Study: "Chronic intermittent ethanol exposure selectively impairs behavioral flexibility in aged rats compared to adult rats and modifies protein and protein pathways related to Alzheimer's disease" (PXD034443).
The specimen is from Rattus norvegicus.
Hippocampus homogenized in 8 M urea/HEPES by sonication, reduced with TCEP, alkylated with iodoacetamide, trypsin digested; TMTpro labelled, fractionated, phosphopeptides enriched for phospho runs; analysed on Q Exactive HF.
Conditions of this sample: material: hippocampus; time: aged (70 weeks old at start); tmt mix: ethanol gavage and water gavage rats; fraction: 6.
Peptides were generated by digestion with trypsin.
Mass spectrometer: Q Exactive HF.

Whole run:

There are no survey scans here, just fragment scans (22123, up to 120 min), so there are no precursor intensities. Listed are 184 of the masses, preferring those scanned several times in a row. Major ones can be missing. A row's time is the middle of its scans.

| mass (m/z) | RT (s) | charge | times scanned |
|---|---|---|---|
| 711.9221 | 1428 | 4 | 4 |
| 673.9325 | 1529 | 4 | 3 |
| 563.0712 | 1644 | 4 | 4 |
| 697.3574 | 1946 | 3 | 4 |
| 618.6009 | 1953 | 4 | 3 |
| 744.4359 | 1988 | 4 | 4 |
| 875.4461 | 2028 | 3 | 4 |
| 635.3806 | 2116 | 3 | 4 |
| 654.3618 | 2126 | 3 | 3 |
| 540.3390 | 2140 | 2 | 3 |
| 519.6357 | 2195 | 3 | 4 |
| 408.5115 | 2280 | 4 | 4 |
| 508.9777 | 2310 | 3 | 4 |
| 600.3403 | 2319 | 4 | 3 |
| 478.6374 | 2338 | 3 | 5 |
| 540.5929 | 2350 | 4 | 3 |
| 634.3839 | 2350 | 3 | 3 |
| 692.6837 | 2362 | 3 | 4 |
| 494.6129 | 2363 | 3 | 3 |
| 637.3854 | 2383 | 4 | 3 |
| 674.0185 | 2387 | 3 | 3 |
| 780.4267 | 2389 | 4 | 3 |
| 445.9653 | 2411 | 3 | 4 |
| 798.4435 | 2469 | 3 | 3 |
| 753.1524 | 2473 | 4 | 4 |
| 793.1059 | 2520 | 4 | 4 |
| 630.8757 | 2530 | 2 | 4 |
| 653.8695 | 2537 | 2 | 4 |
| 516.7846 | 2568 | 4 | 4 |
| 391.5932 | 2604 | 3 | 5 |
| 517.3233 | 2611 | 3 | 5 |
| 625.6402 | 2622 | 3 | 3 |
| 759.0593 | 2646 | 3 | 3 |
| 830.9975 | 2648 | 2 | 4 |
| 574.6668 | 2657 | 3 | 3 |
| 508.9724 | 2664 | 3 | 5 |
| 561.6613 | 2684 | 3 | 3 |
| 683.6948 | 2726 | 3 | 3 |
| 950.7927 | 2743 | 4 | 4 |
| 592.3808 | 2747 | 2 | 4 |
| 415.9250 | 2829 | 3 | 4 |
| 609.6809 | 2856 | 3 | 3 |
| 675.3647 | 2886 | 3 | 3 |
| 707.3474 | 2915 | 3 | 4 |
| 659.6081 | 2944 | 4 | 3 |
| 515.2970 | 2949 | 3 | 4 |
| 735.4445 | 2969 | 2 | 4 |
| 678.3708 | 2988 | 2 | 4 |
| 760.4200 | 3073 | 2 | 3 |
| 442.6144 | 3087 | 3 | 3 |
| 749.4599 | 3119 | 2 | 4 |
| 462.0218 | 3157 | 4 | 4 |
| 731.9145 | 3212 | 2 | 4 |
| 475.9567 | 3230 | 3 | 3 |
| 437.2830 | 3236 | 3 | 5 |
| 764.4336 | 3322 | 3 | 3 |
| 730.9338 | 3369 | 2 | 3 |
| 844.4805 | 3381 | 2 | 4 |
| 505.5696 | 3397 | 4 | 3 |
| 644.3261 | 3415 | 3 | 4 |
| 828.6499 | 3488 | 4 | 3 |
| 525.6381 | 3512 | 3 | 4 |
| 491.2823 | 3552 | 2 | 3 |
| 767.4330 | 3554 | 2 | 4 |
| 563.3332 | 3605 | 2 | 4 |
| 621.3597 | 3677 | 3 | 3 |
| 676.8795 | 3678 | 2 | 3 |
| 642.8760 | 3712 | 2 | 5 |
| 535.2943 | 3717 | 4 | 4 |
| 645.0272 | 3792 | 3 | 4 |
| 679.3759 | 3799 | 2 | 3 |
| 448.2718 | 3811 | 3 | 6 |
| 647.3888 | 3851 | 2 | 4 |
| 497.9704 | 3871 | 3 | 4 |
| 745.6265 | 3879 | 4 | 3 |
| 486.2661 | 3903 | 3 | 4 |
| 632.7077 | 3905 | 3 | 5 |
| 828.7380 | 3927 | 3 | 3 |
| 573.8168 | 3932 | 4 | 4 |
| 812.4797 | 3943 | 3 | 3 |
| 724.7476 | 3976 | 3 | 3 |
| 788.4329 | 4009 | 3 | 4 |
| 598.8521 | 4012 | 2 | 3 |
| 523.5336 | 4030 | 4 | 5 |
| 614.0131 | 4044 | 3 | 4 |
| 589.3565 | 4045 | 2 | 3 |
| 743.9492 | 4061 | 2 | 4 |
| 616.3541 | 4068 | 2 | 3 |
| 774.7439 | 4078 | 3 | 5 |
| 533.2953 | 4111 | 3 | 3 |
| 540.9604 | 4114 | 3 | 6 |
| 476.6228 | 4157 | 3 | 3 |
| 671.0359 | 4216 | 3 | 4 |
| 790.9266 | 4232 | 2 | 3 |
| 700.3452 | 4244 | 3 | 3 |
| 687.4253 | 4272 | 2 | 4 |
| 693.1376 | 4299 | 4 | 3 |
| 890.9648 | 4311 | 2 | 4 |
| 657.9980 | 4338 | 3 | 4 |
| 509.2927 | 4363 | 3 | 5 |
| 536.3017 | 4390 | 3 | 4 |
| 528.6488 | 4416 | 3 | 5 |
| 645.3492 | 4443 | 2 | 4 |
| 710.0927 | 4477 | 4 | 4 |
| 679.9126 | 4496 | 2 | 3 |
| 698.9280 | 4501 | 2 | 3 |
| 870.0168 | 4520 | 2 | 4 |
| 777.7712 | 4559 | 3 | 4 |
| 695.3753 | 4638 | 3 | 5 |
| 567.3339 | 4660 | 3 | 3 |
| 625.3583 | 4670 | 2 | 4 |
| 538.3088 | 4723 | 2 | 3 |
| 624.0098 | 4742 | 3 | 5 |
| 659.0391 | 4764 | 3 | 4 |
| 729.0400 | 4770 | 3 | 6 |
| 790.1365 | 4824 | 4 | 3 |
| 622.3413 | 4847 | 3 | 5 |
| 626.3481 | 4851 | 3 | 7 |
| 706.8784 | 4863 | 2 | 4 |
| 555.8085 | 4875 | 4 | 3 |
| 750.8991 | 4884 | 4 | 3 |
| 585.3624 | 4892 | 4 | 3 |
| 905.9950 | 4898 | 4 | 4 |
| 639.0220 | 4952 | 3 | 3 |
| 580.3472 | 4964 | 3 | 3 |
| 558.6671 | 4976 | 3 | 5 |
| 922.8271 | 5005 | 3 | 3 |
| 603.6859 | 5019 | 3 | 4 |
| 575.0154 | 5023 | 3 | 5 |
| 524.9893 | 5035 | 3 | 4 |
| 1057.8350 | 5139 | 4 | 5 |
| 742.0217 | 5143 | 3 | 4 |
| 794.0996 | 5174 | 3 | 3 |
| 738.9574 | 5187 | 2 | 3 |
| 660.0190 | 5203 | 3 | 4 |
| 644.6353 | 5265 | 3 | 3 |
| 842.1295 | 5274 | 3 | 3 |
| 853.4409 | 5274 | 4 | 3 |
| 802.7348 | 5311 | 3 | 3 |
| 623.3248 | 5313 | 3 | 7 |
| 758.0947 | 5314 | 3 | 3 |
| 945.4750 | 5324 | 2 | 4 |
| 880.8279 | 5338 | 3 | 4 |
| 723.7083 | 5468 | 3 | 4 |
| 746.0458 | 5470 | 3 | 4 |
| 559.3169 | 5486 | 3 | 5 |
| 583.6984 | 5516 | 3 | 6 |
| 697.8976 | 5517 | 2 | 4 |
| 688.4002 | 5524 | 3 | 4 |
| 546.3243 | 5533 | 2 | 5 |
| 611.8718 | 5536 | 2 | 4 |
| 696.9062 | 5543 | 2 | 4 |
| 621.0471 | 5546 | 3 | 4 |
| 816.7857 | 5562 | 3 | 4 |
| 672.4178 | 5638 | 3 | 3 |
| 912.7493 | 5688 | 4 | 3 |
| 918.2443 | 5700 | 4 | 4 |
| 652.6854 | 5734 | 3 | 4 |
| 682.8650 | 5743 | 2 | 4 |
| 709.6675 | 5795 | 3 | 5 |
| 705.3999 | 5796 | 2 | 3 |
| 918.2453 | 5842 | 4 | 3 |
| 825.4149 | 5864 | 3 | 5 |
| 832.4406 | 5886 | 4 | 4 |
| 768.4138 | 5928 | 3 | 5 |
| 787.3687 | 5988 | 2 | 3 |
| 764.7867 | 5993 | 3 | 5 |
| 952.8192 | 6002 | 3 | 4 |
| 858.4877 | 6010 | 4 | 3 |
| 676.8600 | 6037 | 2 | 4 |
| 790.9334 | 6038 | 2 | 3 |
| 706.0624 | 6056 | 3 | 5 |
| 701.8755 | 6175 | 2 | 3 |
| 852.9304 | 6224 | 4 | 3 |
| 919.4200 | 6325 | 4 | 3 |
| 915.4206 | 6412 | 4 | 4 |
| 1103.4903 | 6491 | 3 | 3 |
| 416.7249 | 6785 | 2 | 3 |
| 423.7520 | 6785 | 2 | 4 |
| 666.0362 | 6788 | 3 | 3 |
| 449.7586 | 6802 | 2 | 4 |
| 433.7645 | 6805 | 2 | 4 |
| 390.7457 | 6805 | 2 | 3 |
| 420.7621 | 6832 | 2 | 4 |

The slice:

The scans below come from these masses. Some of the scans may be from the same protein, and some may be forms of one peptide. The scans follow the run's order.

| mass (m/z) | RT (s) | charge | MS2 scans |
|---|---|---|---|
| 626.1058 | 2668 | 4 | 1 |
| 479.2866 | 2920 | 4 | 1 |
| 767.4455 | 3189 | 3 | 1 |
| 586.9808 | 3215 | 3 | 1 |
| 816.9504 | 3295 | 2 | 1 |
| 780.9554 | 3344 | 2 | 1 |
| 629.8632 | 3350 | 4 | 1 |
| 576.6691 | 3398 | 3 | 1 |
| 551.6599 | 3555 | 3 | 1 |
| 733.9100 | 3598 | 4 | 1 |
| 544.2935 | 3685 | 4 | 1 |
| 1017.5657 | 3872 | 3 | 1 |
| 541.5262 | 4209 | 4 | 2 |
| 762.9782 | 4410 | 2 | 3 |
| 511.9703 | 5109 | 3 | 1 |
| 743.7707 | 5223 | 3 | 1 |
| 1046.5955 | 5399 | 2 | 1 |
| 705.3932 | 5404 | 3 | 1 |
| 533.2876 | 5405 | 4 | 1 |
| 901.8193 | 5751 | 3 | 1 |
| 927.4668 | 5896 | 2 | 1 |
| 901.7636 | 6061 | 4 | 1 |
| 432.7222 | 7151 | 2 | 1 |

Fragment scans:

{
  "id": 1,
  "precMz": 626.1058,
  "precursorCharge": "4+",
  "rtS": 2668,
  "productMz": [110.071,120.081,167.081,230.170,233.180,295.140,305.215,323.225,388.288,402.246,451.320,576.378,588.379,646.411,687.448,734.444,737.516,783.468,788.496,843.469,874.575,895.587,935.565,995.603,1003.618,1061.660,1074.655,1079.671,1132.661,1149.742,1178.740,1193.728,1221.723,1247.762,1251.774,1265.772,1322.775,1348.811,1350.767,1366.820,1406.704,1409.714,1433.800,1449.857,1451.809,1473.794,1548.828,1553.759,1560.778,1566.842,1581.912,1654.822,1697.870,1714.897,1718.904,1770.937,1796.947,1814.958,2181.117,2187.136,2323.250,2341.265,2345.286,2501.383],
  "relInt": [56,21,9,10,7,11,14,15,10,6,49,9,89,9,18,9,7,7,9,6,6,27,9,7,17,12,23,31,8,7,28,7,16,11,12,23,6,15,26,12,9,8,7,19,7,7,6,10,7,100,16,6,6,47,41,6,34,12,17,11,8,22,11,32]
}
Call: (+304.21)-K(+304.21)HEAFETDFTVHK(+304.21) (confidence 0.99)
Protein: Spectrin alpha chain, non-erythrocytic 1 (Sptan1, P16086)
Assignments:
* 451.320 = y_1 +K(+304.21)
* 588.379 = y_2 +H
* 687.448 = y_3 +V
* 788.496 = y_4 +T
* 935.565 = y_5 +F
* 737.516 = b_1 +(+304.21)-K(+304.21)
* 874.575 = b_2 +H
* 1003.618 = b_3 +E
* 1074.655 = b_4 +A
* 1221.723 = b_5 +F
* 1350.767 = b_6 +E
* 1451.809 = b_7 +T
* 1566.842 = b_8 +D
* 1814.958 = b_10 +FT
* 1433.800 = b_7-18
* 1548.828 = b_8-18
* 1796.947 = b_10-18
* 1193.728 = a_5
* 1322.775 = a_6
* 2501.383 = p
* 110.071 = immonium H
* 120.081 = immonium F
* 305.215 = tag ion

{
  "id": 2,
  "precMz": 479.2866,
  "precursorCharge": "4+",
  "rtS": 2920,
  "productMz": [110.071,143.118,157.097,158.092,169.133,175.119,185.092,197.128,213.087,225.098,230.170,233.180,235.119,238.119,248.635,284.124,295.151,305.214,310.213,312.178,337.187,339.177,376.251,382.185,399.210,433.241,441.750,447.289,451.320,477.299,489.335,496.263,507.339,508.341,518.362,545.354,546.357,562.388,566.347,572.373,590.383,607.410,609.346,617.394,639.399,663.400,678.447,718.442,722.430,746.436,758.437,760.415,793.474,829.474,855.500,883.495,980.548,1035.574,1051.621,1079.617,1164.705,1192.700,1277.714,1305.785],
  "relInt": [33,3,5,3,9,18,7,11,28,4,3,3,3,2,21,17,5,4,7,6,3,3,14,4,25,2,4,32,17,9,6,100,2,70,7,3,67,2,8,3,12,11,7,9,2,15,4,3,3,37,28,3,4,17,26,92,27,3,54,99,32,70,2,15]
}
Call: (+304.21)-AIQEHPVILLPSHR (confidence 0.99)
Protein: Dihydroxyacetone phosphate acyltransferase (Gnpat, Q9ES71)
Assignments:
* 175.119 = y_1 +R
* 312.178 = y_2 +H
* 399.210 = y_3 +S
* 496.263 = y_4 +P
* 248.635 = y_4^2
* 609.346 = y_5 +L
* 722.430 = y_6 +L
* 376.251 = b_1 +(+304.21)-A
* 489.335 = b_2 +I
* 617.394 = b_3 +Q
* 746.436 = b_4 +E
* 883.495 = b_5 +H
* 980.548 = b_6 +P
* 1079.617 = b_7 +V
* 1192.700 = b_8 +I
* 1305.785 = b_9 +L
* 158.092 = y_1-17
* 295.151 = y_2-17
* 382.185 = y_3-17
* 793.474 = b_12-17^2
* 718.442 = a_4
* 855.500 = a_5
* 1051.621 = a_7
* 1164.705 = a_8
* 157.097 = internal PS-28
* 169.133 = internal PV-28
* 185.092 = internal PS
* 197.128 = internal PV
* 225.098 = internal SH
* 235.119 = internal HP
* 310.213 = internal PVI
* 110.071 = immonium H
* 305.214 = tag ion

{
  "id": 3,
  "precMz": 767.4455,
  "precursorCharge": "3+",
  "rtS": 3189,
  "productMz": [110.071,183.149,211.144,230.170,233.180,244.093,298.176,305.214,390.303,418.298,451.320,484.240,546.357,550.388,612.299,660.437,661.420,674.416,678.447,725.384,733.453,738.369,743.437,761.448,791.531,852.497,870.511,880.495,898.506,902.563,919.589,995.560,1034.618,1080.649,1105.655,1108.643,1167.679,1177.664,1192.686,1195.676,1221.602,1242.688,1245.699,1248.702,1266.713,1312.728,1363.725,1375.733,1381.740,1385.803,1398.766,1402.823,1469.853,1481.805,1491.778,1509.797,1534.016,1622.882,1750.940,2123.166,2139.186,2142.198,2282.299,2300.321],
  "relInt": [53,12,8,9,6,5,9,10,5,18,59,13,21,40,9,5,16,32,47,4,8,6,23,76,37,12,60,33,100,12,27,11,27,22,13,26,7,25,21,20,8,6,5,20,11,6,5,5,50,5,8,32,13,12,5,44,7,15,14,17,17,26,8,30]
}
Call: (+304.21)-LQQSHPLSAN(+0.98)QIQVK(+304.21) (confidence 0.99)
Protein: Spectrin alpha chain, non-erythrocytic 1 (Sptan1, P16086)
Assignments:
* 451.320 = y_1 +K(+304.21)
* 550.388 = y_2 +V
* 678.447 = y_3 +Q
* 791.531 = y_4 +I
* 919.589 = y_5 +Q
* 1034.618 = y_6 +N(+0.98)
* 1105.655 = y_7 +A
* 1192.686 = y_8 +S
* 1402.823 = y_10 +PL
* 418.298 = b_1 +(+304.21)-L
* 546.357 = b_2 +Q
* 674.416 = b_3 +Q
* 761.448 = b_4 +S
* 898.506 = b_5 +H
* 995.560 = b_6 +P
* 1108.643 = b_7 +L
* 1195.676 = b_8 +S
* 1266.713 = b_9 +A
* 1381.740 = b_10 +N(+0.98)
* 1509.797 = b_11 +Q
* 1622.882 = b_12 +I
* 1750.940 = b_13 +Q
* 660.437 = y_3-18
* 661.420 = y_3-17
* 902.563 = y_5-17
* 1385.803 = y_10-17
* 743.437 = b_4-18
* 880.495 = b_5-18
* 1177.664 = b_8-18
* 1248.702 = b_9-18
* 1363.725 = b_10-18
* 1491.778 = b_11-18
* 390.303 = a_1
* 733.453 = a_4
* 870.511 = a_5
* 1080.649 = a_7
* 1167.679 = a_8
* 1481.805 = a_11
* 2300.321 = p
* 183.149 = internal PL-28
* 211.144 = internal PL
* 244.093 = internal N(+0.98)Q
* 298.176 = internal PLS
* 484.240 = internal PLSAN(+0.98)
* 612.299 = internal PLSAN(+0.98)Q
* 110.071 = immonium H
* 305.214 = tag ion

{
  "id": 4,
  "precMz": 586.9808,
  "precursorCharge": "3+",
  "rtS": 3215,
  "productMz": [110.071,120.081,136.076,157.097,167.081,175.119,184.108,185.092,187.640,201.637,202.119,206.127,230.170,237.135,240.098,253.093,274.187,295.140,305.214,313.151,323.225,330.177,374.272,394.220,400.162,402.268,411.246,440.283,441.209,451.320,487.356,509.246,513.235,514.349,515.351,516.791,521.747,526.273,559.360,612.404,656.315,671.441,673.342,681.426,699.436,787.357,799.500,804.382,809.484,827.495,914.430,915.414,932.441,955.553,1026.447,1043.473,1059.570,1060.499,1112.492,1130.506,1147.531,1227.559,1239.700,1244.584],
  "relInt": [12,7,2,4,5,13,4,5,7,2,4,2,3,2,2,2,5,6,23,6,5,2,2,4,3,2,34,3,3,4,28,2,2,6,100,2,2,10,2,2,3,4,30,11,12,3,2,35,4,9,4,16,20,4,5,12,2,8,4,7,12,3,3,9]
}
Call: (+304.21)-PLPSQQMFDHVR (confidence 0.99)
Protein: Protein disulfide-isomerase TMX3 (Tmx3, M0R402)
Assignments:
* 175.119 = y_1 +R
* 274.187 = y_2 +V
* 411.246 = y_3 +H
* 206.127 = y_3^2
* 526.273 = y_4 +D
* 673.342 = y_5 +F
* 804.382 = y_6 +M
* 932.441 = y_7 +Q
* 1060.499 = y_8 +Q
* 1147.531 = y_9 +S
* 1244.584 = y_10 +P
* 402.268 = b_1 +(+304.21)-P
* 515.351 = b_2 +L
* 612.404 = b_3 +P
* 699.436 = b_4 +S
* 827.495 = b_5 +Q
* 955.553 = b_6 +Q
* 394.220 = y_3-17
* 509.246 = y_4-17
* 656.315 = y_5-17
* 787.357 = y_6-17
* 914.430 = y_7-18
* 915.414 = y_7-17
* 1043.473 = y_8-17
* 521.747 = y_8-18^2
* 1130.506 = y_9-17
* 1227.559 = y_10-17
* 681.426 = b_4-18
* 809.484 = b_5-18
* 374.272 = a_1
* 487.356 = a_2
* 671.441 = a_4
* 799.500 = a_5
* 157.097 = internal PS-28
* 167.081 = internal PS-18
* 185.092 = internal PS
* 237.135 = internal HV
* 253.093 = internal DH
* 295.140 = internal PSQ-18
* 313.151 = internal PSQ
* 400.162 = internal FDH
* 441.209 = internal PSQQ
* 110.071 = immonium H
* 120.081 = immonium F
* 305.214 = tag ion

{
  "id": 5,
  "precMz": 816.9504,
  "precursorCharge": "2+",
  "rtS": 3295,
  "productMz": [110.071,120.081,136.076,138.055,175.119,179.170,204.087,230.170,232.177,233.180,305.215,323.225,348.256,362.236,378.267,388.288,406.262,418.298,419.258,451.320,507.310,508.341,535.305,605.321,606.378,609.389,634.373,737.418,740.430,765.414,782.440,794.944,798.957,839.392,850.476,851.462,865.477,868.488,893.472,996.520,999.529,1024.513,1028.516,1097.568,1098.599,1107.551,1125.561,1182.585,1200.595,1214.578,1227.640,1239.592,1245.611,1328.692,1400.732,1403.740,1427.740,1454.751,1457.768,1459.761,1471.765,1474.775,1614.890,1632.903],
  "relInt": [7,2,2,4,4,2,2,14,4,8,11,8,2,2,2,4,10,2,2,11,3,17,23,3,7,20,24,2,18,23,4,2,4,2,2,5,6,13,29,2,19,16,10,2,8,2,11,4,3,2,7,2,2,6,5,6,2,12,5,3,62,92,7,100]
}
Call: (+304.21)-TEVMQMTGK(+304.21) (confidence 0.99)
Protein: Dihydroxyacetone phosphate acyltransferase (Gnpat, Q9ES71)
Assignments:
* 451.320 = y_1 +K(+304.21)
* 508.341 = y_2 +G
* 609.389 = y_3 +T
* 740.430 = y_4 +M
* 868.488 = y_5 +Q
* 999.529 = y_6 +M
* 1098.599 = y_7 +V
* 1227.640 = y_8 +E
* 406.262 = b_1 +(+304.21)-T
* 535.305 = b_2 +E
* 634.373 = b_3 +V
* 765.414 = b_4 +M
* 893.472 = b_5 +Q
* 1024.513 = b_6 +M
* 1125.561 = b_7 +T
* 1182.585 = b_8 +G
* 850.476 = y_5-18
* 851.462 = y_5-17
* 605.321 = y_8-18^2
* 1107.551 = b_7-18
* 378.267 = a_1
* 507.310 = a_2
* 606.378 = a_3
* 737.418 = a_4
* 865.477 = a_5
* 996.520 = a_6
* 1097.568 = a_7
* 1632.903 = p
* 305.215 = tag ion

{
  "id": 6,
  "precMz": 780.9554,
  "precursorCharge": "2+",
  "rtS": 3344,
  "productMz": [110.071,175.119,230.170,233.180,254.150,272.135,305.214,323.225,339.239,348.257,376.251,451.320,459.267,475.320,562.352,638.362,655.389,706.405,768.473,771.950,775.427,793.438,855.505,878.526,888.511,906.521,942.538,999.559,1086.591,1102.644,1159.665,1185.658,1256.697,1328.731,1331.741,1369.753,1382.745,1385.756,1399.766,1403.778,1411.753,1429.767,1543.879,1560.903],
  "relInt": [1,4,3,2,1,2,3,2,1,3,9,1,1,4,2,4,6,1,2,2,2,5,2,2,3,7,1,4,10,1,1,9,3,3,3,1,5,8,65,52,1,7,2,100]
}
Call: (+304.21)-AVSGSSLPVGINR (confidence 0.99)
Protein: CRK SH3-binding GNRP (Rapgef1, F1M8L9)
Assignments:
* 175.119 = y_1 +R
* 459.267 = y_4 +GIN
* 655.389 = y_6 +PV
* 768.473 = y_7 +L
* 855.505 = y_8 +S
* 942.538 = y_9 +S
* 999.559 = y_10 +G
* 1086.591 = y_11 +S
* 1185.658 = y_12 +V
* 376.251 = b_1 +(+304.21)-A
* 475.320 = b_2 +V
* 562.352 = b_3 +S
* 706.405 = b_5 +GS
* 793.438 = b_6 +S
* 906.521 = b_7 +L
* 1102.644 = b_9 +PV
* 1159.665 = b_10 +G
* 272.135 = y_2-17
* 638.362 = y_6-17
* 775.427 = b_6-18
* 888.511 = b_7-18
* 1369.753 = b_12-17
* 348.257 = a_1
* 878.526 = a_7
* 771.950 = p-18^2
* 1560.903 = p
* 254.150 = internal PVG
* 305.214 = tag ion

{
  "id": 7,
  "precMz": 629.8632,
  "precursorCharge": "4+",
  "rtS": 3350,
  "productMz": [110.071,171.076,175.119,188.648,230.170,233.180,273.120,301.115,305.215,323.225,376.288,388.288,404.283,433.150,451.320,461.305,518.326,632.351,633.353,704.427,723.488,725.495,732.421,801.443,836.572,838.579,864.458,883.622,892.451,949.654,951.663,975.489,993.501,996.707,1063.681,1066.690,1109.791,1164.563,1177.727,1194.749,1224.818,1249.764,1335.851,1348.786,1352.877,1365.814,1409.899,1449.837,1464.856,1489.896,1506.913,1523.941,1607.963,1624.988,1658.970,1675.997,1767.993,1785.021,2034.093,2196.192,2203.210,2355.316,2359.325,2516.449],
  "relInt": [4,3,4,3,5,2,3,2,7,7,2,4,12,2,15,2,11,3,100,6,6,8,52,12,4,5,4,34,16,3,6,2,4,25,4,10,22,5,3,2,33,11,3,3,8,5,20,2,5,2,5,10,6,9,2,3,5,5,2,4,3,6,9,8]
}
Call: (+304.21)-VNDVC(+57.02)TNGQDLIK(+304.21)K(+304.21) (confidence 0.99)
Protein: Spectrin alpha chain, non-erythrocytic 1 (Sptan1, P16086)
Assignments:
* 451.320 = y_1 +K(+304.21)
* 883.622 = y_2 +K(+304.21)
* 996.707 = y_3 +I
* 1109.791 = y_4 +L
* 1224.818 = y_5 +D
* 1352.877 = y_6 +Q
* 1409.899 = y_7 +G
* 1523.941 = y_8 +N
* 1624.988 = y_9 +T
* 1785.021 = y_10 +C(+57.02)
* 404.283 = b_1 +(+304.21)-V
* 518.326 = b_2 +N
* 633.353 = b_3 +D
* 732.421 = b_4 +V
* 892.451 = b_5 +C(+57.02)
* 993.501 = b_6 +T
* 1164.563 = b_8 +NG
* 1335.851 = y_6-17
* 1506.913 = y_8-17
* 1607.963 = y_9-17
* 1767.993 = y_10-17
* 975.489 = b_6-18
* 376.288 = a_1
* 704.427 = a_4
* 864.458 = a_5
* 2516.449 = p
* 273.120 = internal TNG
* 301.115 = internal GQD
* 433.150 = internal C(+57.02)TNG
* 305.215 = tag ion

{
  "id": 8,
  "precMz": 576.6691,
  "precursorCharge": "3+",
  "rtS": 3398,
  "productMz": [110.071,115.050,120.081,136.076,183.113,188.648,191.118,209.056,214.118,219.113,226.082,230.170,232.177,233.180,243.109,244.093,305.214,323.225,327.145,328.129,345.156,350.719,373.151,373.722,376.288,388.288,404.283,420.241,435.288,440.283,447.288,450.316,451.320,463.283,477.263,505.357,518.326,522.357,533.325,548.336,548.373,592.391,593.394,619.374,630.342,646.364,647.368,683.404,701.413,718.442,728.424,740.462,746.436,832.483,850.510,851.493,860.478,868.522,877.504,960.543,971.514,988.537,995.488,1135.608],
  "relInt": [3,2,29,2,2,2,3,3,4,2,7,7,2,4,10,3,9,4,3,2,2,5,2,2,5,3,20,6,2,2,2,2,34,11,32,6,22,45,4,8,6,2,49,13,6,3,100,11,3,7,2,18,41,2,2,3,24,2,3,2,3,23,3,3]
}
Call: (+304.21)-VNEVNQFAAK(+304.21) (confidence 0.99)
Protein: Spectrin alpha chain, non-erythrocytic 1 (Sptan1, P16086)
Assignments:
* 451.320 = y_1 +K(+304.21)
* 522.357 = y_2 +A
* 593.394 = y_3 +A
* 740.462 = y_4 +F
* 868.522 = y_5 +Q
* 404.283 = b_1 +(+304.21)-V
* 518.326 = b_2 +N
* 647.368 = b_3 +E
* 746.436 = b_4 +V
* 860.478 = b_5 +N
* 988.537 = b_6 +Q
* 1135.608 = b_7 +F
* 851.493 = y_5-17
* 630.342 = b_3-17
* 728.424 = b_4-18
* 971.514 = b_6-17
* 376.288 = a_1
* 619.374 = a_3
* 718.442 = a_4
* 832.483 = a_5
* 960.543 = a_6
* 191.118 = internal FA-28
* 214.118 = internal VN
* 219.113 = internal FA
* 226.082 = internal NE-18
* 243.109 = internal NQ
* 244.093 = internal NE
* 120.081 = immonium F
* 305.214 = tag ion

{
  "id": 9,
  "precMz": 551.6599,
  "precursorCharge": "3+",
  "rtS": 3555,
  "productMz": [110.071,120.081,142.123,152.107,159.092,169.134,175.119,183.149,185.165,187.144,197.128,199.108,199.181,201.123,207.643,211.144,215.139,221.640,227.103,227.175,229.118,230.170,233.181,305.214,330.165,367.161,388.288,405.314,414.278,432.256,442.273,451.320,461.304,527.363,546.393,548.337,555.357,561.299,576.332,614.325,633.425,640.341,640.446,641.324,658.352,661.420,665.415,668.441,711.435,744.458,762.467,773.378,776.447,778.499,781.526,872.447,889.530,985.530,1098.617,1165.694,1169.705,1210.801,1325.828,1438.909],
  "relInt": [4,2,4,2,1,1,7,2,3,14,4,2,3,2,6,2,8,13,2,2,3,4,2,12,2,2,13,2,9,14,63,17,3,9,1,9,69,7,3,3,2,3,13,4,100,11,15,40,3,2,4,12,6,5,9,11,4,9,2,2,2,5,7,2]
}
Call: (+304.21)-HLLLVDPEGTVR (confidence 0.99)
Protein: SHC-transforming protein 3 (Shc3, O70143)
Assignments:
* 175.119 = y_1 +R
* 432.256 = y_4 +GTV
* 561.299 = y_5 +E
* 658.352 = y_6 +P
* 773.378 = y_7 +D
* 872.447 = y_8 +V
* 985.530 = y_9 +L
* 1098.617 = y_10 +L
* 442.273 = b_1 +(+304.21)-H
* 221.640 = b_1^2
* 555.357 = b_2 +L
* 668.441 = b_3 +L
* 781.526 = b_4 +L
* 640.341 = y_6-18
* 641.324 = y_6-17
* 414.278 = a_1
* 527.363 = a_2
* 640.446 = a_3
* 199.108 = internal PE-28
* 199.181 = internal LL-28
* 201.123 = internal TV
* 227.103 = internal PE
* 227.175 = internal LL
* 110.071 = immonium H
* 305.214 = tag ion

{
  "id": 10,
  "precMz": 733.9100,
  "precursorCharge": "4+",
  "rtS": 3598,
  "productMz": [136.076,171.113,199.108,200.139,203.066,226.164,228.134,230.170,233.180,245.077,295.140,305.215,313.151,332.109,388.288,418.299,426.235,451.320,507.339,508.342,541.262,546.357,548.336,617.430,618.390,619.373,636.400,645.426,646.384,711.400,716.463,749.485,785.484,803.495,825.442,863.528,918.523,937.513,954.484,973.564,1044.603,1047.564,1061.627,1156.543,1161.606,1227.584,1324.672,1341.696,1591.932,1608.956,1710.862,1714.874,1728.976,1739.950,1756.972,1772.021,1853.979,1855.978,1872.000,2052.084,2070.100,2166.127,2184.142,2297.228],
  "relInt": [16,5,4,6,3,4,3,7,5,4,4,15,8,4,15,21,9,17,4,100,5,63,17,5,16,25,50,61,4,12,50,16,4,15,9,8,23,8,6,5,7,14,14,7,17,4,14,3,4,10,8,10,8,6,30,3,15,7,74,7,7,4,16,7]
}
Call: (+304.21)-LQVASDENYK(+304.21)DPTNLQGK(+304.21) (confidence 0.99)
Protein: Spectrin alpha chain, non-erythrocytic 1 (Sptan1, P16086)
Assignments:
* 451.320 = y_1 +K(+304.21)
* 226.164 = y_1^2
* 508.342 = y_2 +G
* 636.400 = y_3 +Q
* 749.485 = y_4 +L
* 863.528 = y_5 +N
* 1061.627 = y_7 +PT
* 1608.956 = y_9 +K(+304.21)D
* 1772.021 = y_10 +Y
* 418.299 = b_1 +(+304.21)-L
* 546.357 = b_2 +Q
* 645.426 = b_3 +V
* 716.463 = b_4 +A
* 803.495 = b_5 +S
* 918.523 = b_6 +D
* 1047.564 = b_7 +E
* 1161.606 = b_8 +N
* 1324.672 = b_9 +Y
* 1756.972 = b_10 +K(+304.21)
* 1872.000 = b_11 +D
* 2070.100 = b_13 +PT
* 2184.142 = b_14 +N
* 2297.228 = b_15 +L
* 618.390 = y_3-18
* 619.373 = y_3-17
* 1044.603 = y_7-17
* 1591.932 = y_9-17
* 785.484 = b_5-18
* 1739.950 = b_10-17
* 1853.979 = b_11-18
* 2052.084 = b_13-18
* 2166.127 = b_14-18
* 617.430 = a_3
* 1728.976 = a_10
* 171.113 = internal VA
* 199.108 = internal PT
* 200.139 = internal QV-28
* 203.066 = internal SD
* 228.134 = internal QV
* 245.077 = internal DE
* 295.140 = internal PTN-18
* 313.151 = internal PTN
* 332.109 = internal SDE
* 426.235 = internal PTNL
* 548.336 = internal K(+304.21)D
* 711.400 = internal YK(+304.21)D
* 825.442 = internal NYK(+304.21)D
* 136.076 = immonium Y
* 305.215 = tag ion

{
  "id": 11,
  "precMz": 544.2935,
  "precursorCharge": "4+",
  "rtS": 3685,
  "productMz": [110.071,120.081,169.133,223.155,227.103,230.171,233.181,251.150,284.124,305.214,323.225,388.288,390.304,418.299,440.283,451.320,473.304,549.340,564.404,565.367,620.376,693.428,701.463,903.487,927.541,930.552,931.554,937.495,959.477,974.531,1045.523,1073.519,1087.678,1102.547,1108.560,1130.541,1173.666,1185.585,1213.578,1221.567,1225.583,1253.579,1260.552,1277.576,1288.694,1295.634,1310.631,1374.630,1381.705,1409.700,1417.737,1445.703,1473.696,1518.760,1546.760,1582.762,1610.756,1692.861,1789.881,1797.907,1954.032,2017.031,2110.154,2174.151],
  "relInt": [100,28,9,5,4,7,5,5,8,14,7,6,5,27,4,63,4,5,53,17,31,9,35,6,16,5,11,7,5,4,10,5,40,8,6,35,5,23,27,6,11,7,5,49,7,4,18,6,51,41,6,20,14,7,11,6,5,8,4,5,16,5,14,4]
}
Call: (+304.21)-LFQEDNGM(+15.99)PVHLK(+304.21) with a sodium ion in place of a proton (+21.982 Da); the site is not settled (confidence 0.85)
Protein: Cytochrome c oxidase subunit 7A2, mitochondrial (Cox7a2, P35171)
Assignments:
* 451.320 = y_1 +K(+304.21)
* 564.404 = y_2 +L
* 701.463 = y_3 +H
* 418.299 = b_1 +(+304.21)-L
* 565.367 = b_2 +F
* 693.428 = b_3 +Q
* 959.477 = b_5 +ED(+21.98)
* 1073.519 = b_6 +N
* 1130.541 = b_7 +G
* 1277.576 = b_8 +M(+15.99)
* 1374.630 = b_9 +P
* 1473.696 = b_10 +V
* 1610.756 = b_11 +H
* 1288.694 = y_9-64
* 1417.737 = y_10-64
* 1692.861 = y_12-64
* 1213.578 = b_8-64
* 1260.552 = b_8-17
* 1310.631 = b_9-64
* 1409.700 = b_10-64
* 1546.760 = b_11-64
* 390.304 = a_1
* 1045.523 = a_6
* 1102.547 = a_7
* 1445.703 = a_10
* 1582.762 = a_11
* 2174.151 = p
* 223.155 = internal HL-28
* 251.150 = internal HL
* 110.071 = immonium H
* 120.081 = immonium F
* 305.214 = tag ion

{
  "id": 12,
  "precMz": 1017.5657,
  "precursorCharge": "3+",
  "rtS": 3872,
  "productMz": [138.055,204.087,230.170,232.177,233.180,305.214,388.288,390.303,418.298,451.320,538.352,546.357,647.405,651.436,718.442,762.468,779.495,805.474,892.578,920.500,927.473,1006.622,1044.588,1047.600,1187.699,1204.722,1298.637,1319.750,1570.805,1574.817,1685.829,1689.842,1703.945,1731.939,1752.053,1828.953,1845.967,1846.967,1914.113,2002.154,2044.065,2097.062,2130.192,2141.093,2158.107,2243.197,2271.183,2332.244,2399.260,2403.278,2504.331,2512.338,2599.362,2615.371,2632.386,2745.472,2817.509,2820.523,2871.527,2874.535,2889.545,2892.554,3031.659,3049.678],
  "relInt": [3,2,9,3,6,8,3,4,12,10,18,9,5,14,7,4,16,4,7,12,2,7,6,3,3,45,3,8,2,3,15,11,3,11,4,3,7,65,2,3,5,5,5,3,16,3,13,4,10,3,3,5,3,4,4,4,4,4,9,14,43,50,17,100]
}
Call: (+304.21)-LQTASDESYK(+304.21)DPTNIQLSK(+304.21) (confidence 0.99)
Protein: a variant or close relative of Spectrin alpha chain, non-erythrocytic 1 (Sptan1, P16086)
Assignments:
* 451.320 = y_1 +K(+304.21)
* 538.352 = y_2 +S
* 651.436 = y_3 +L
* 779.495 = y_4 +Q
* 892.578 = y_5 +I
* 1006.622 = y_6 +N
* 1204.722 = y_8 +PT
* 1319.750 = y_9 +D
* 1752.053 = y_10 +K(+304.21)
* 2002.154 = y_12 +SY
* 418.298 = b_1 +(+304.21)-L
* 546.357 = b_2 +Q
* 647.405 = b_3 +T
* 718.442 = b_4 +A
* 805.474 = b_5 +S
* 920.500 = b_6 +D
* 1731.939 = b_10
* 1846.967 = b_11 +D
* 762.468 = y_4-17
* 1187.699 = y_8-17
* 2615.371 = y_18-18
* 1828.953 = b_11-18
* 2141.093 = b_14-18
* 390.303 = a_1
* 1703.945 = a_10
* 305.214 = tag ion

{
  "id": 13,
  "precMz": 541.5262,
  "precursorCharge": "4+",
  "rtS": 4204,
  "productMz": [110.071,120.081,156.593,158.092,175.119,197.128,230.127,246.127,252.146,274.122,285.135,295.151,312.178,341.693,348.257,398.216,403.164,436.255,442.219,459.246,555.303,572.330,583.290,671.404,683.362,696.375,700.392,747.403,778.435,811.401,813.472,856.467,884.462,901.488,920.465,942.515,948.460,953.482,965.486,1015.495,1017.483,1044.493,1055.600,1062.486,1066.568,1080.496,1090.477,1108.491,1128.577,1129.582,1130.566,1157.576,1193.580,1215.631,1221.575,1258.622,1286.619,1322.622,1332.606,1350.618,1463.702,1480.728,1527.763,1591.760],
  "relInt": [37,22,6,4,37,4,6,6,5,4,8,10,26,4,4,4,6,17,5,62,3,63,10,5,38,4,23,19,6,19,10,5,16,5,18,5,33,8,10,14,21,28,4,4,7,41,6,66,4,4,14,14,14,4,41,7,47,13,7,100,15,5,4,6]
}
Call: (+304.21)-MM(+15.99)LDHC(+57.02)LELQLFHR (confidence 0.98)
Protein: Spectrin alpha chain, non-erythrocytic 1 (Sptan1, P16086)
Assignments:
* 175.119 = y_1 +R
* 312.178 = y_2 +H
* 156.593 = y_2^2
* 459.246 = y_3 +F
* 230.127 = y_3^2
* 572.330 = y_4 +L
* 700.392 = y_5 +Q
* 813.472 = y_6 +L
* 942.515 = y_7 +E
* 1055.600 = y_8 +L
* 1215.631 = y_9 +C(+57.02)
* 436.255 = b_1 +(+304.21)-M
* 583.290 = b_2 +M(+15.99)
* 696.375 = b_3 +L
* 811.401 = b_4 +D
* 948.460 = b_5 +H
* 1108.491 = b_6 +C(+57.02)
* 1221.575 = b_7 +L
* 1350.618 = b_8 +E
* 1463.702 = b_9 +L
* 1591.760 = b_10 +Q
* 158.092 = y_1-17
* 295.151 = y_2-17
* 442.219 = y_3-17
* 683.362 = y_5-17
* 747.403 = b_4-64
* 884.462 = b_5-64
* 1044.493 = b_6-64
* 1090.477 = b_6-18
* 1157.576 = b_7-64
* 1286.619 = b_8-64
* 1332.606 = b_8-18
* 1527.763 = b_10-64
* 920.465 = a_5
* 1080.496 = a_6
* 1193.580 = a_7
* 1322.622 = a_8
* 246.127 = internal C(+57.02)L-28
* 274.122 = internal C(+57.02)L
* 285.135 = internal FH
* 398.216 = internal LFH
* 403.164 = internal C(+57.02)LE
* 110.071 = immonium H
* 120.081 = immonium F

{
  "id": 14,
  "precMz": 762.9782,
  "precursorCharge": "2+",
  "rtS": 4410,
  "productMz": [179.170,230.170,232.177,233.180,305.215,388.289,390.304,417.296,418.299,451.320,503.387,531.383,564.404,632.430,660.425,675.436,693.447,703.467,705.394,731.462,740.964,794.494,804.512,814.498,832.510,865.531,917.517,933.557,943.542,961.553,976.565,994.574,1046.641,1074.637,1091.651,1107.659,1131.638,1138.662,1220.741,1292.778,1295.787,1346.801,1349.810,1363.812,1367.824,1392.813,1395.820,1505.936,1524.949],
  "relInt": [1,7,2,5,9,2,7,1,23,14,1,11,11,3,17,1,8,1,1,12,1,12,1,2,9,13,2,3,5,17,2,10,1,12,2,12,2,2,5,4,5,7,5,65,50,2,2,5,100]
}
Call: (+304.21)-LLEATELK(+304.21) (confidence 0.99)
Protein: Spectrin alpha chain, non-erythrocytic 1 (Sptan1, P16086)
Assignments:
* 451.320 = y_1 +K(+304.21)
* 564.404 = y_2 +L
* 693.447 = y_3 +E
* 794.494 = y_4 +T
* 865.531 = y_5 +A
* 994.574 = y_6 +E
* 1107.659 = y_7 +L
* 418.299 = b_1 +(+304.21)-L
* 531.383 = b_2 +L
* 660.425 = b_3 +E
* 731.462 = b_4 +A
* 832.510 = b_5 +T
* 961.553 = b_6 +E
* 1074.637 = b_7 +L
* 675.436 = y_3-18
* 976.565 = y_6-18
* 814.498 = b_5-18
* 943.542 = b_6-18
* 390.304 = a_1
* 503.387 = a_2
* 632.430 = a_3
* 703.467 = a_4
* 804.512 = a_5
* 933.557 = a_6
* 1046.641 = a_7
* 1524.949 = p
* 305.215 = tag ion

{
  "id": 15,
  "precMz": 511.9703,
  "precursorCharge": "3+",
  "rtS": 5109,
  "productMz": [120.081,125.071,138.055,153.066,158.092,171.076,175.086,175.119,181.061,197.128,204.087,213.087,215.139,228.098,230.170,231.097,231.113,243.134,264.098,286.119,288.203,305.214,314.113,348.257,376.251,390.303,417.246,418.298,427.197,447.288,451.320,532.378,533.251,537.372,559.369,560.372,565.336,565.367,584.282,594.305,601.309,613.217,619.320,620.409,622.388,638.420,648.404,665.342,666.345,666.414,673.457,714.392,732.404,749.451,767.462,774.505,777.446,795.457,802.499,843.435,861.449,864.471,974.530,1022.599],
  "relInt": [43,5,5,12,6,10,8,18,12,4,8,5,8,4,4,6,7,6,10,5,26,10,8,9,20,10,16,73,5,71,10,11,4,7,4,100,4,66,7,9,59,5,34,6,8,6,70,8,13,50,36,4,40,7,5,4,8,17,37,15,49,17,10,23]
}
Call: (+304.21)-AALLELW(+15.99)ELR (confidence 0.90)
Protein: Spectrin alpha chain, non-erythrocytic 1 (Sptan1, P16086)
Assignments:
* 175.119 = y_1 +R
* 288.203 = y_2 +L
* 417.246 = y_3 +E
* 619.320 = y_4 +W(+15.99)
* 732.404 = y_5 +L
* 861.449 = y_6 +E
* 974.530 = y_7 +L
* 376.251 = b_1 +(+304.21)-A
* 447.288 = b_2 +A
* 560.372 = b_3 +L
* 673.457 = b_4 +L
* 802.499 = b_5 +E
* 158.092 = y_1-17
* 601.309 = y_4-18
* 714.392 = y_5-18
* 843.435 = y_6-18
* 348.257 = a_1
* 532.378 = a_3
* 774.505 = a_5
* 215.139 = internal LE-28
* 243.134 = internal LE
* 305.214 = tag ion

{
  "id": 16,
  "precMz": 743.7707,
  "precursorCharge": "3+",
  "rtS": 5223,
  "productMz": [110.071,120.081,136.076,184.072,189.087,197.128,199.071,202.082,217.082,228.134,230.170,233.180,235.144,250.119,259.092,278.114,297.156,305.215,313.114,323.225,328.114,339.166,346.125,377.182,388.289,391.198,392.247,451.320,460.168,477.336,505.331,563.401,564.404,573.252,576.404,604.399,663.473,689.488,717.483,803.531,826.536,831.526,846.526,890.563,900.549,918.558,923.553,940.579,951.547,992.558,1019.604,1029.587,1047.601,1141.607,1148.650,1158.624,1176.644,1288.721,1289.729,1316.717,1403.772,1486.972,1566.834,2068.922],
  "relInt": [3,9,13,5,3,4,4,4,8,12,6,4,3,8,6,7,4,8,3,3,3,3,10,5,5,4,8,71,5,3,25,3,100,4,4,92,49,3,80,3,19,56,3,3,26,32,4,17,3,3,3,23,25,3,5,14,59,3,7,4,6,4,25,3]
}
Call: (+304.21)-SIVLNSEEINYVIK(+304.21) (confidence 0.99)
Protein: Dihydroxyacetone phosphate acyltransferase (Gnpat, Q9ES71)
Assignments:
* 451.320 = y_1 +K(+304.21)
* 564.404 = y_2 +I
* 663.473 = y_3 +V
* 826.536 = y_4 +Y
* 940.579 = y_5 +N
* 392.247 = b_1 +(+304.21)-S
* 505.331 = b_2 +I
* 604.399 = b_3 +V
* 717.483 = b_4 +L
* 831.526 = b_5 +N
* 918.558 = b_6 +S
* 1047.601 = b_7 +E
* 1176.644 = b_8 +E
* 1289.729 = b_9 +I
* 1403.772 = b_10 +N
* 1566.834 = b_11 +Y
* 923.553 = y_5-17
* 900.549 = b_6-18
* 1029.587 = b_7-18
* 1158.624 = b_8-18
* 477.336 = a_2
* 576.404 = a_3
* 689.488 = a_4
* 803.531 = a_5
* 890.563 = a_6
* 1019.604 = a_7
* 1148.650 = a_8
* 184.072 = internal NS-18
* 189.087 = internal SE-28
* 199.071 = internal SE-18
* 202.082 = internal NS
* 217.082 = internal SE
* 228.134 = internal LN
* 250.119 = internal NY-28
* 259.092 = internal EE
* 278.114 = internal NY
* 328.114 = internal SEE-18
* 346.125 = internal SEE
* 377.182 = internal NYV
* 391.198 = internal INY
* 460.168 = internal NSEE
* 136.076 = immonium Y
* 305.215 = tag ion

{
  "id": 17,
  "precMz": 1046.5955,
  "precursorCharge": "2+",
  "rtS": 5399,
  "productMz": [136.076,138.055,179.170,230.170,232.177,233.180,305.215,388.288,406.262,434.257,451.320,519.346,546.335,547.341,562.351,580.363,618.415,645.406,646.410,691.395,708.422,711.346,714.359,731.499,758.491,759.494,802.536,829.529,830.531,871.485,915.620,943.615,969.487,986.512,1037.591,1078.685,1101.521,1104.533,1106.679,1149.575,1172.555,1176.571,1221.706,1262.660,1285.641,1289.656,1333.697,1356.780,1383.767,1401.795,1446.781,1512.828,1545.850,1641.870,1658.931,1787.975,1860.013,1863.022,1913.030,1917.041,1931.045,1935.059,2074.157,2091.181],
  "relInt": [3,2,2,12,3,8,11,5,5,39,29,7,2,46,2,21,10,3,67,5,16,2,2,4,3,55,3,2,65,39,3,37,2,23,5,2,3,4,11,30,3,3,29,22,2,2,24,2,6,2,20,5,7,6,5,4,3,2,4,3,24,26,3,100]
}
Call: (+304.21)-ELVLALYDYQEK(+304.21) (confidence 0.99)
Protein: Spectrin alpha chain, non-erythrocytic 1 (Sptan1, P16086)
Assignments:
* 451.320 = y_1 +K(+304.21)
* 580.363 = y_2 +E
* 708.422 = y_3 +Q
* 871.485 = y_4 +Y
* 986.512 = y_5 +D
* 1149.575 = y_6 +Y
* 1262.660 = y_7 +L
* 1333.697 = y_8 +A
* 1446.781 = y_9 +L
* 1545.850 = y_10 +V
* 1658.931 = y_11 +L
* 434.257 = b_1 +(+304.21)-E
* 547.341 = b_2 +L
* 646.410 = b_3 +V
* 759.494 = b_4 +L
* 830.531 = b_5 +A
* 943.615 = b_6 +L
* 1106.679 = b_7 +Y
* 1221.706 = b_8 +D
* 1512.828 = b_10 +YQ
* 1641.870 = b_11 +E
* 562.351 = y_2-18
* 691.395 = y_3-17
* 969.487 = y_5-17
* 406.262 = a_1
* 519.346 = a_2
* 618.415 = a_3
* 731.499 = a_4
* 802.536 = a_5
* 915.620 = a_6
* 1078.685 = a_7
* 1037.591 = p-18^2
* 136.076 = immonium Y
* 305.215 = tag ion

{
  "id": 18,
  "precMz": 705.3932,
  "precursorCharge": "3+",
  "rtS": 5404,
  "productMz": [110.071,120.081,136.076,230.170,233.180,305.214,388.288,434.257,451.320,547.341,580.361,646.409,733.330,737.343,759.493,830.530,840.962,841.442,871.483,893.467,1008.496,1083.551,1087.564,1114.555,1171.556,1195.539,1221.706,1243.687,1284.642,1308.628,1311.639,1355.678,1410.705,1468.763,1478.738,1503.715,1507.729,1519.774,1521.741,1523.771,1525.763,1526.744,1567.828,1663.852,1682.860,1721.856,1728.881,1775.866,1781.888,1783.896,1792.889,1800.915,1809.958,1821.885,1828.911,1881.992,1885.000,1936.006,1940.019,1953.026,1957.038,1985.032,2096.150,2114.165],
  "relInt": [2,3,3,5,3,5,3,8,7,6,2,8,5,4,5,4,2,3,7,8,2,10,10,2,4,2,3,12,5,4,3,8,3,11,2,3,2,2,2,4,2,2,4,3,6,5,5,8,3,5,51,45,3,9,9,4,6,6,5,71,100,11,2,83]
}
Compared with scan 17, this peptide measures about 21.98 Da heavier. Shared peaks include that scan's b_1, b_2, b_3, b_4, b_5, y_1, y_2 and y_4. Moved by the same mass: scan 17's b_8 to 1243.687, b_11 to 1663.852, y_5 to 1008.496, y_6 to 1171.556, y_7 to 1284.642.
Call: (+304.21)-ELVLALYDYQEK(+304.21) plus a sodium ion in place of a proton (+21.982 Da), site not determined (confidence 0.90)
Protein: Spectrin alpha chain, non-erythrocytic 1 (Sptan1, P16086)
Assignments:
* 451.320 = y_1 +K(+304.21)
* 580.361 = y_2 +E
* 871.483 = y_4 +YQ
* 1008.496 = y_5 +D(+21.98)
* 1171.556 = y_6 +Y
* 1284.642 = y_7 +L
* 1355.678 = y_8 +A
* 1468.763 = y_9 +L
* 1567.828 = y_10 +V
* 840.962 = y_11^2 +L
* 434.257 = b_1 +(+304.21)-E
* 547.341 = b_2 +L
* 646.409 = b_3 +V
* 759.493 = b_4 +L
* 830.530 = b_5 +A
* 1243.687 = b_8 +LYD(+21.98)
* 1663.852 = b_11 +YQE
* 2114.165 = p
* 136.076 = immonium Y
* 305.214 = tag ion

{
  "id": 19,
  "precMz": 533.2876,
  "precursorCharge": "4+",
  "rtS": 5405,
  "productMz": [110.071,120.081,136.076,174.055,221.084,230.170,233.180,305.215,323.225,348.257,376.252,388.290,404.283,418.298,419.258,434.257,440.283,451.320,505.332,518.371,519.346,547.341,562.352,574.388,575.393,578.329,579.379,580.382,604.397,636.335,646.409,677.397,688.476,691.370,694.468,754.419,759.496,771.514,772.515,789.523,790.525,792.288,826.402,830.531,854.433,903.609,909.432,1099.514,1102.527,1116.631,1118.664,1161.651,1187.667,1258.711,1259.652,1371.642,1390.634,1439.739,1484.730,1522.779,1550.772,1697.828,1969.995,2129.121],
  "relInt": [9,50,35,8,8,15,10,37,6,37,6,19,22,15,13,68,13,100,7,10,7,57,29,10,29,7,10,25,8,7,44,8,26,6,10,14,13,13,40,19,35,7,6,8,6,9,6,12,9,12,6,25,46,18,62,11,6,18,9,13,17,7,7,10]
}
Against scan 17, the neutral mass is about 37.94 Da heavier. Shared peaks include scan 17's b_1, b_2, b_3, b_4, b_5 and y_1. Shifted by that mass: scan 17's b_8 to 1259.652, b_10 to 1550.772, y_8 to 1371.642, y_9 to 1484.730.
Call: (+304.21)-ELVLALYDYQEK(+304.21) + a calcium ion in place of two protons (+37.947 Da) (site open) (confidence 0.90)
Protein: Spectrin alpha chain, non-erythrocytic 1 (Sptan1, P16086)
Assignments:
* 451.320 = y_1 +K(+304.21)
* 1371.642 = y_8
* 1484.730 = y_9 +L
* 434.257 = b_1 +(+304.21)-E
* 547.341 = b_2 +L
* 646.409 = b_3 +V
* 759.496 = b_4 +L
* 830.531 = b_5 +A
* 1259.652 = b_8 +LYD(+37.95)
* 1550.772 = b_10 +YQ
* 562.352 = y_2-18
* 519.346 = a_2
* 1522.779 = a_10
* 136.076 = immonium Y
* 305.215 = tag ion

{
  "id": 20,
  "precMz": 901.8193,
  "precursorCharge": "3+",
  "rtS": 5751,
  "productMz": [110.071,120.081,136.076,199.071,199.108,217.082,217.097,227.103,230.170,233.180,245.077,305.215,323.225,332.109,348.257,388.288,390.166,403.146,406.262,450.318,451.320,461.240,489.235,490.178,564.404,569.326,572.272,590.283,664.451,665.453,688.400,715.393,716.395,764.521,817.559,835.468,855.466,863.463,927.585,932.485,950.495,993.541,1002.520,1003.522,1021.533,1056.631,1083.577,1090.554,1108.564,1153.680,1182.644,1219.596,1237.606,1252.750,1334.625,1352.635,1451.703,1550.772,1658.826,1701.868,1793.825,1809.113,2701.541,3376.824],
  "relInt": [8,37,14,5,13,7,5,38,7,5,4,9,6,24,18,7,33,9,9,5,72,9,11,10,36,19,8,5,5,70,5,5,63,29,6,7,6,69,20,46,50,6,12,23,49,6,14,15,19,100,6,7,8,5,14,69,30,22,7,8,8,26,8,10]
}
Call: (+304.21)-TYFFSASEDVVPEYVTLK(+304.21) (confidence 0.99)
Protein: Protein disulfide-isomerase TMX3 (Tmx3, M0R402)
Assignments:
* 451.320 = y_1 +K(+304.21)
* 564.404 = y_2 +L
* 665.453 = y_3 +T
* 764.521 = y_4 +V
* 927.585 = y_5 +Y
* 1056.631 = y_6 +E
* 1153.680 = y_7 +P
* 1252.750 = y_8 +V
* 406.262 = b_1 +(+304.21)-T
* 569.326 = b_2 +Y
* 716.395 = b_3 +F
* 863.463 = b_4 +F
* 950.495 = b_5 +S
* 1021.533 = b_6 +A
* 1108.564 = b_7 +S
* 1237.606 = b_8 +E
* 1352.635 = b_9 +D
* 1451.703 = b_10 +V
* 1550.772 = b_11 +V
* 932.485 = b_5-18
* 1003.522 = b_6-18
* 1090.554 = b_7-18
* 1219.596 = b_8-18
* 1334.625 = b_9-18
* 688.400 = a_3
* 835.468 = a_4
* 993.541 = a_6
* 199.071 = internal SE-18
* 199.108 = internal PE-28
* 217.082 = internal SE
* 227.103 = internal PE
* 245.077 = internal ED
* 332.109 = internal SED
* 390.166 = internal PEY
* 403.146 = internal ASED
* 489.235 = internal VPEY
* 590.283 = internal PEYVT
* 120.081 = immonium F
* 136.076 = immonium Y
* 305.215 = tag ion

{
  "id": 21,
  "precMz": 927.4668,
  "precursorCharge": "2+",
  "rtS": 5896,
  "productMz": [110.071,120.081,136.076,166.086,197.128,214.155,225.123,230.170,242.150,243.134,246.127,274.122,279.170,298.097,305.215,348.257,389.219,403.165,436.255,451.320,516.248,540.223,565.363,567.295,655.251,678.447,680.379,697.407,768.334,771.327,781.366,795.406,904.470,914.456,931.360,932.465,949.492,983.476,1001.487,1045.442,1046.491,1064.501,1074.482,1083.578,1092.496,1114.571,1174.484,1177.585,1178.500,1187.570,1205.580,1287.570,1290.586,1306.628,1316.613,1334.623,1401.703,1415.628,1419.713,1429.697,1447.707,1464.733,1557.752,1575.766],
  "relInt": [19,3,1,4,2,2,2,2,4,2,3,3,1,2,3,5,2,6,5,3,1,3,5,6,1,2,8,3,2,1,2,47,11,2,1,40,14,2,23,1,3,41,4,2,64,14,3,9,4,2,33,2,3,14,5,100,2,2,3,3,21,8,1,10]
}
Call: (+304.21)-MMLDHC(+57.02)LELQLF (confidence 0.99)
Protein: Spectrin alpha chain, non-erythrocytic 1 (Sptan1, P16086)
Assignments:
* 166.086 = y_1 +F
* 279.170 = y_2 +L
* 436.255 = b_1 +(+304.21)-M
* 567.295 = b_2 +M
* 680.379 = b_3 +L
* 795.406 = b_4 +D
* 932.465 = b_5 +H
* 1092.496 = b_6 +C(+57.02)
* 1205.580 = b_7 +L
* 1334.623 = b_8 +E
* 1447.707 = b_9 +L
* 1575.766 = b_10 +Q
* 389.219 = y_3-18
* 914.456 = b_5-18
* 1074.482 = b_6-18
* 1187.570 = b_7-18
* 1316.613 = b_8-18
* 1429.697 = b_9-18
* 1557.752 = b_10-18
* 904.470 = a_5
* 1064.501 = a_6
* 1177.585 = a_7
* 1306.628 = a_8
* 1419.713 = a_9
* 214.155 = internal LQ-28
* 225.123 = internal LE-18
* 242.150 = internal LQ
* 243.134 = internal LE
* 246.127 = internal C(+57.02)L-28
* 274.122 = internal C(+57.02)L
* 298.097 = internal HC(+57.02)
* 403.165 = internal C(+57.02)LE
* 516.248 = internal C(+57.02)LEL
* 540.223 = internal HC(+57.02)LE
* 110.071 = immonium H
* 120.081 = immonium F
* 305.215 = tag ion

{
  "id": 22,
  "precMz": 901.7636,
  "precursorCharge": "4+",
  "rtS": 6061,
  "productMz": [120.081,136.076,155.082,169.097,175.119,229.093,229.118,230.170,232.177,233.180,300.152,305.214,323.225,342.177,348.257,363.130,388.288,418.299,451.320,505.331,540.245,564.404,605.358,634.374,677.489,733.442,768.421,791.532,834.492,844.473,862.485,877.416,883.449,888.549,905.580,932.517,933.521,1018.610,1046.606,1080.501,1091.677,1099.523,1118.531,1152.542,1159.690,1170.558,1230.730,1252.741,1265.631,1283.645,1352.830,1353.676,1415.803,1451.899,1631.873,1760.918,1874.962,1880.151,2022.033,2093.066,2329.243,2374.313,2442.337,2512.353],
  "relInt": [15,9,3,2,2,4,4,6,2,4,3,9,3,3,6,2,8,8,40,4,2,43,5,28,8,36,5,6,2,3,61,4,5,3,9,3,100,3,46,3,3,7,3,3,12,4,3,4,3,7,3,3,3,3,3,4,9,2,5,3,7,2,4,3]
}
Call: (+304.21)-LSEVEALLASEDYGK(+304.21)DLASVNNLLK(+304.21) (confidence 0.99)
Protein: Spectrin alpha chain, non-erythrocytic 1 (Sptan1, P16086)
Assignments:
* 451.320 = y_1 +K(+304.21)
* 564.404 = y_2 +L
* 677.489 = y_3 +L
* 791.532 = y_4 +N
* 905.580 = y_5 +N
* 1091.677 = y_7 +SV
* 1880.151 = y_12
* 2374.313 = y_16
* 418.299 = b_1 +(+304.21)-L
* 505.331 = b_2 +S
* 634.374 = b_3 +E
* 733.442 = b_4 +V
* 862.485 = b_5 +E
* 933.521 = b_6 +A
* 1046.606 = b_7 +L
* 1159.690 = b_8 +L
* 1230.730 = b_9 +A
* 2329.243 = b_16
* 2442.337 = b_17 +L
* 888.549 = y_5-17
* 844.473 = b_5-18
* 834.492 = a_5
* 1018.610 = a_7
* 229.093 = internal NN
* 229.118 = internal EV
* 342.177 = internal NNL
* 605.358 = internal GK(+304.21)D
* 768.421 = internal DYGK(+304.21)
* 136.076 = immonium Y
* 305.214 = tag ion

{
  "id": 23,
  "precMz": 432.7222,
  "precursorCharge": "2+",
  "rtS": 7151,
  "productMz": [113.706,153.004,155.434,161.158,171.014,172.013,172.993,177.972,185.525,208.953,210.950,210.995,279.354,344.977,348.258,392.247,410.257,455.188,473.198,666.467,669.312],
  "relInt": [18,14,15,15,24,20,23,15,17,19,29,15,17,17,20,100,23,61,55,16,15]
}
Call: unassigned

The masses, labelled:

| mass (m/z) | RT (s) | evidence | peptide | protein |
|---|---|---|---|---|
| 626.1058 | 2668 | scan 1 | (+304.21)-K(+304.21)HEAFETDFTVHK(+304.21) | Sptan1 |
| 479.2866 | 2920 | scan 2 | (+304.21)-AIQEHPVILLPSHR | Gnpat |
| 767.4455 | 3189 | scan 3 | (+304.21)-LQQSHPLSAN(+0.98)QIQVK(+304.21) | Sptan1 |
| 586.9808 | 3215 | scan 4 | (+304.21)-PLPSQQMFDHVR | Tmx3 |
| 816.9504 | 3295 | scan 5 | (+304.21)-TEVMQMTGK(+304.21) | Gnpat |
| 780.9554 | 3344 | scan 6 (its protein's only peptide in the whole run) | (+304.21)-AVSGSSLPVGINR | Rapgef1 (rests on one peptide) |
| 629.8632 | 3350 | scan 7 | (+304.21)-VNDVC(+57.02)TNGQDLIK(+304.21)K(+304.21) | Sptan1 |
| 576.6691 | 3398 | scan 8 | (+304.21)-VNEVNQFAAK(+304.21) | Sptan1 |
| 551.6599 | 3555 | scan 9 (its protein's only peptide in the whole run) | (+304.21)-HLLLVDPEGTVR | Shc3 (rests on one peptide) |
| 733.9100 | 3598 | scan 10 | (+304.21)-LQVASDENYK(+304.21)DPTNLQGK(+304.21) | Sptan1 |
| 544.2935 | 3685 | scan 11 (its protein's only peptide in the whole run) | (+304.21)-LFQEDNGM(+15.99)PVHLK(+304.21) with a sodium ion in place of a proton (+21.982 Da); the site is not settled | Cox7a2 (rests on one peptide) |
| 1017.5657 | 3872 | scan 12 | (+304.21)-LQTASDESYK(+304.21)DPTNIQLSK(+304.21) | a variant or close relative of Sptan1 |
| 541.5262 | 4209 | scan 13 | (+304.21)-MM(+15.99)LDHC(+57.02)LELQLFHR | Sptan1 |
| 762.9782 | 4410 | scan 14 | (+304.21)-LLEATELK(+304.21) | Sptan1 |
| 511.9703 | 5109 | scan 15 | (+304.21)-AALLELW(+15.99)ELR | Sptan1 |
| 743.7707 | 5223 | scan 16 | (+304.21)-SIVLNSEEINYVIK(+304.21) | Gnpat |
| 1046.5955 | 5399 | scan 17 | (+304.21)-ELVLALYDYQEK(+304.21) | Sptan1 |
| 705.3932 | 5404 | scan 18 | (+304.21)-ELVLALYDYQEK(+304.21) with a sodium ion in place of a proton (+21.982 Da); the site is not settled | Sptan1 |
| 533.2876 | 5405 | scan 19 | (+304.21)-ELVLALYDYQEK(+304.21) plus a calcium ion in place of two protons (+37.947 Da), site not determined | Sptan1 |
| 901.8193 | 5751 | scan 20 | (+304.21)-TYFFSASEDVVPEYVTLK(+304.21) | Tmx3 |
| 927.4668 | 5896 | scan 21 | (+304.21)-MMLDHC(+57.02)LELQLF | Sptan1 |
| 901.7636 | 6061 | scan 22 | (+304.21)-LSEVEALLASEDYGK(+304.21)DLASVNNLLK(+304.21) | Sptan1 |
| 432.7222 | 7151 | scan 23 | no label | - |

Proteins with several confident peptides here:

- Scans 1, 3, 7, 8, 10, 12, 13, 14, 15, 17, 18, 19, 21 and 22: 12 peptides of Spectrin alpha chain, non-erythrocytic 1 (Sptan1, P16086) or of its close relatives.
- Scans 2, 5 and 16: 3 peptides of Dihydroxyacetone phosphate acyltransferase (Gnpat, Q9ES71). These scans cover residues 72-85, 149-162 and 545-553 of its 678 residues.
- Scans 4 and 20: 2 peptides of Protein disulfide-isomerase TMX3 (Tmx3, M0R402). These scans cover residues 153-164 and 195-212 of its 470 residues.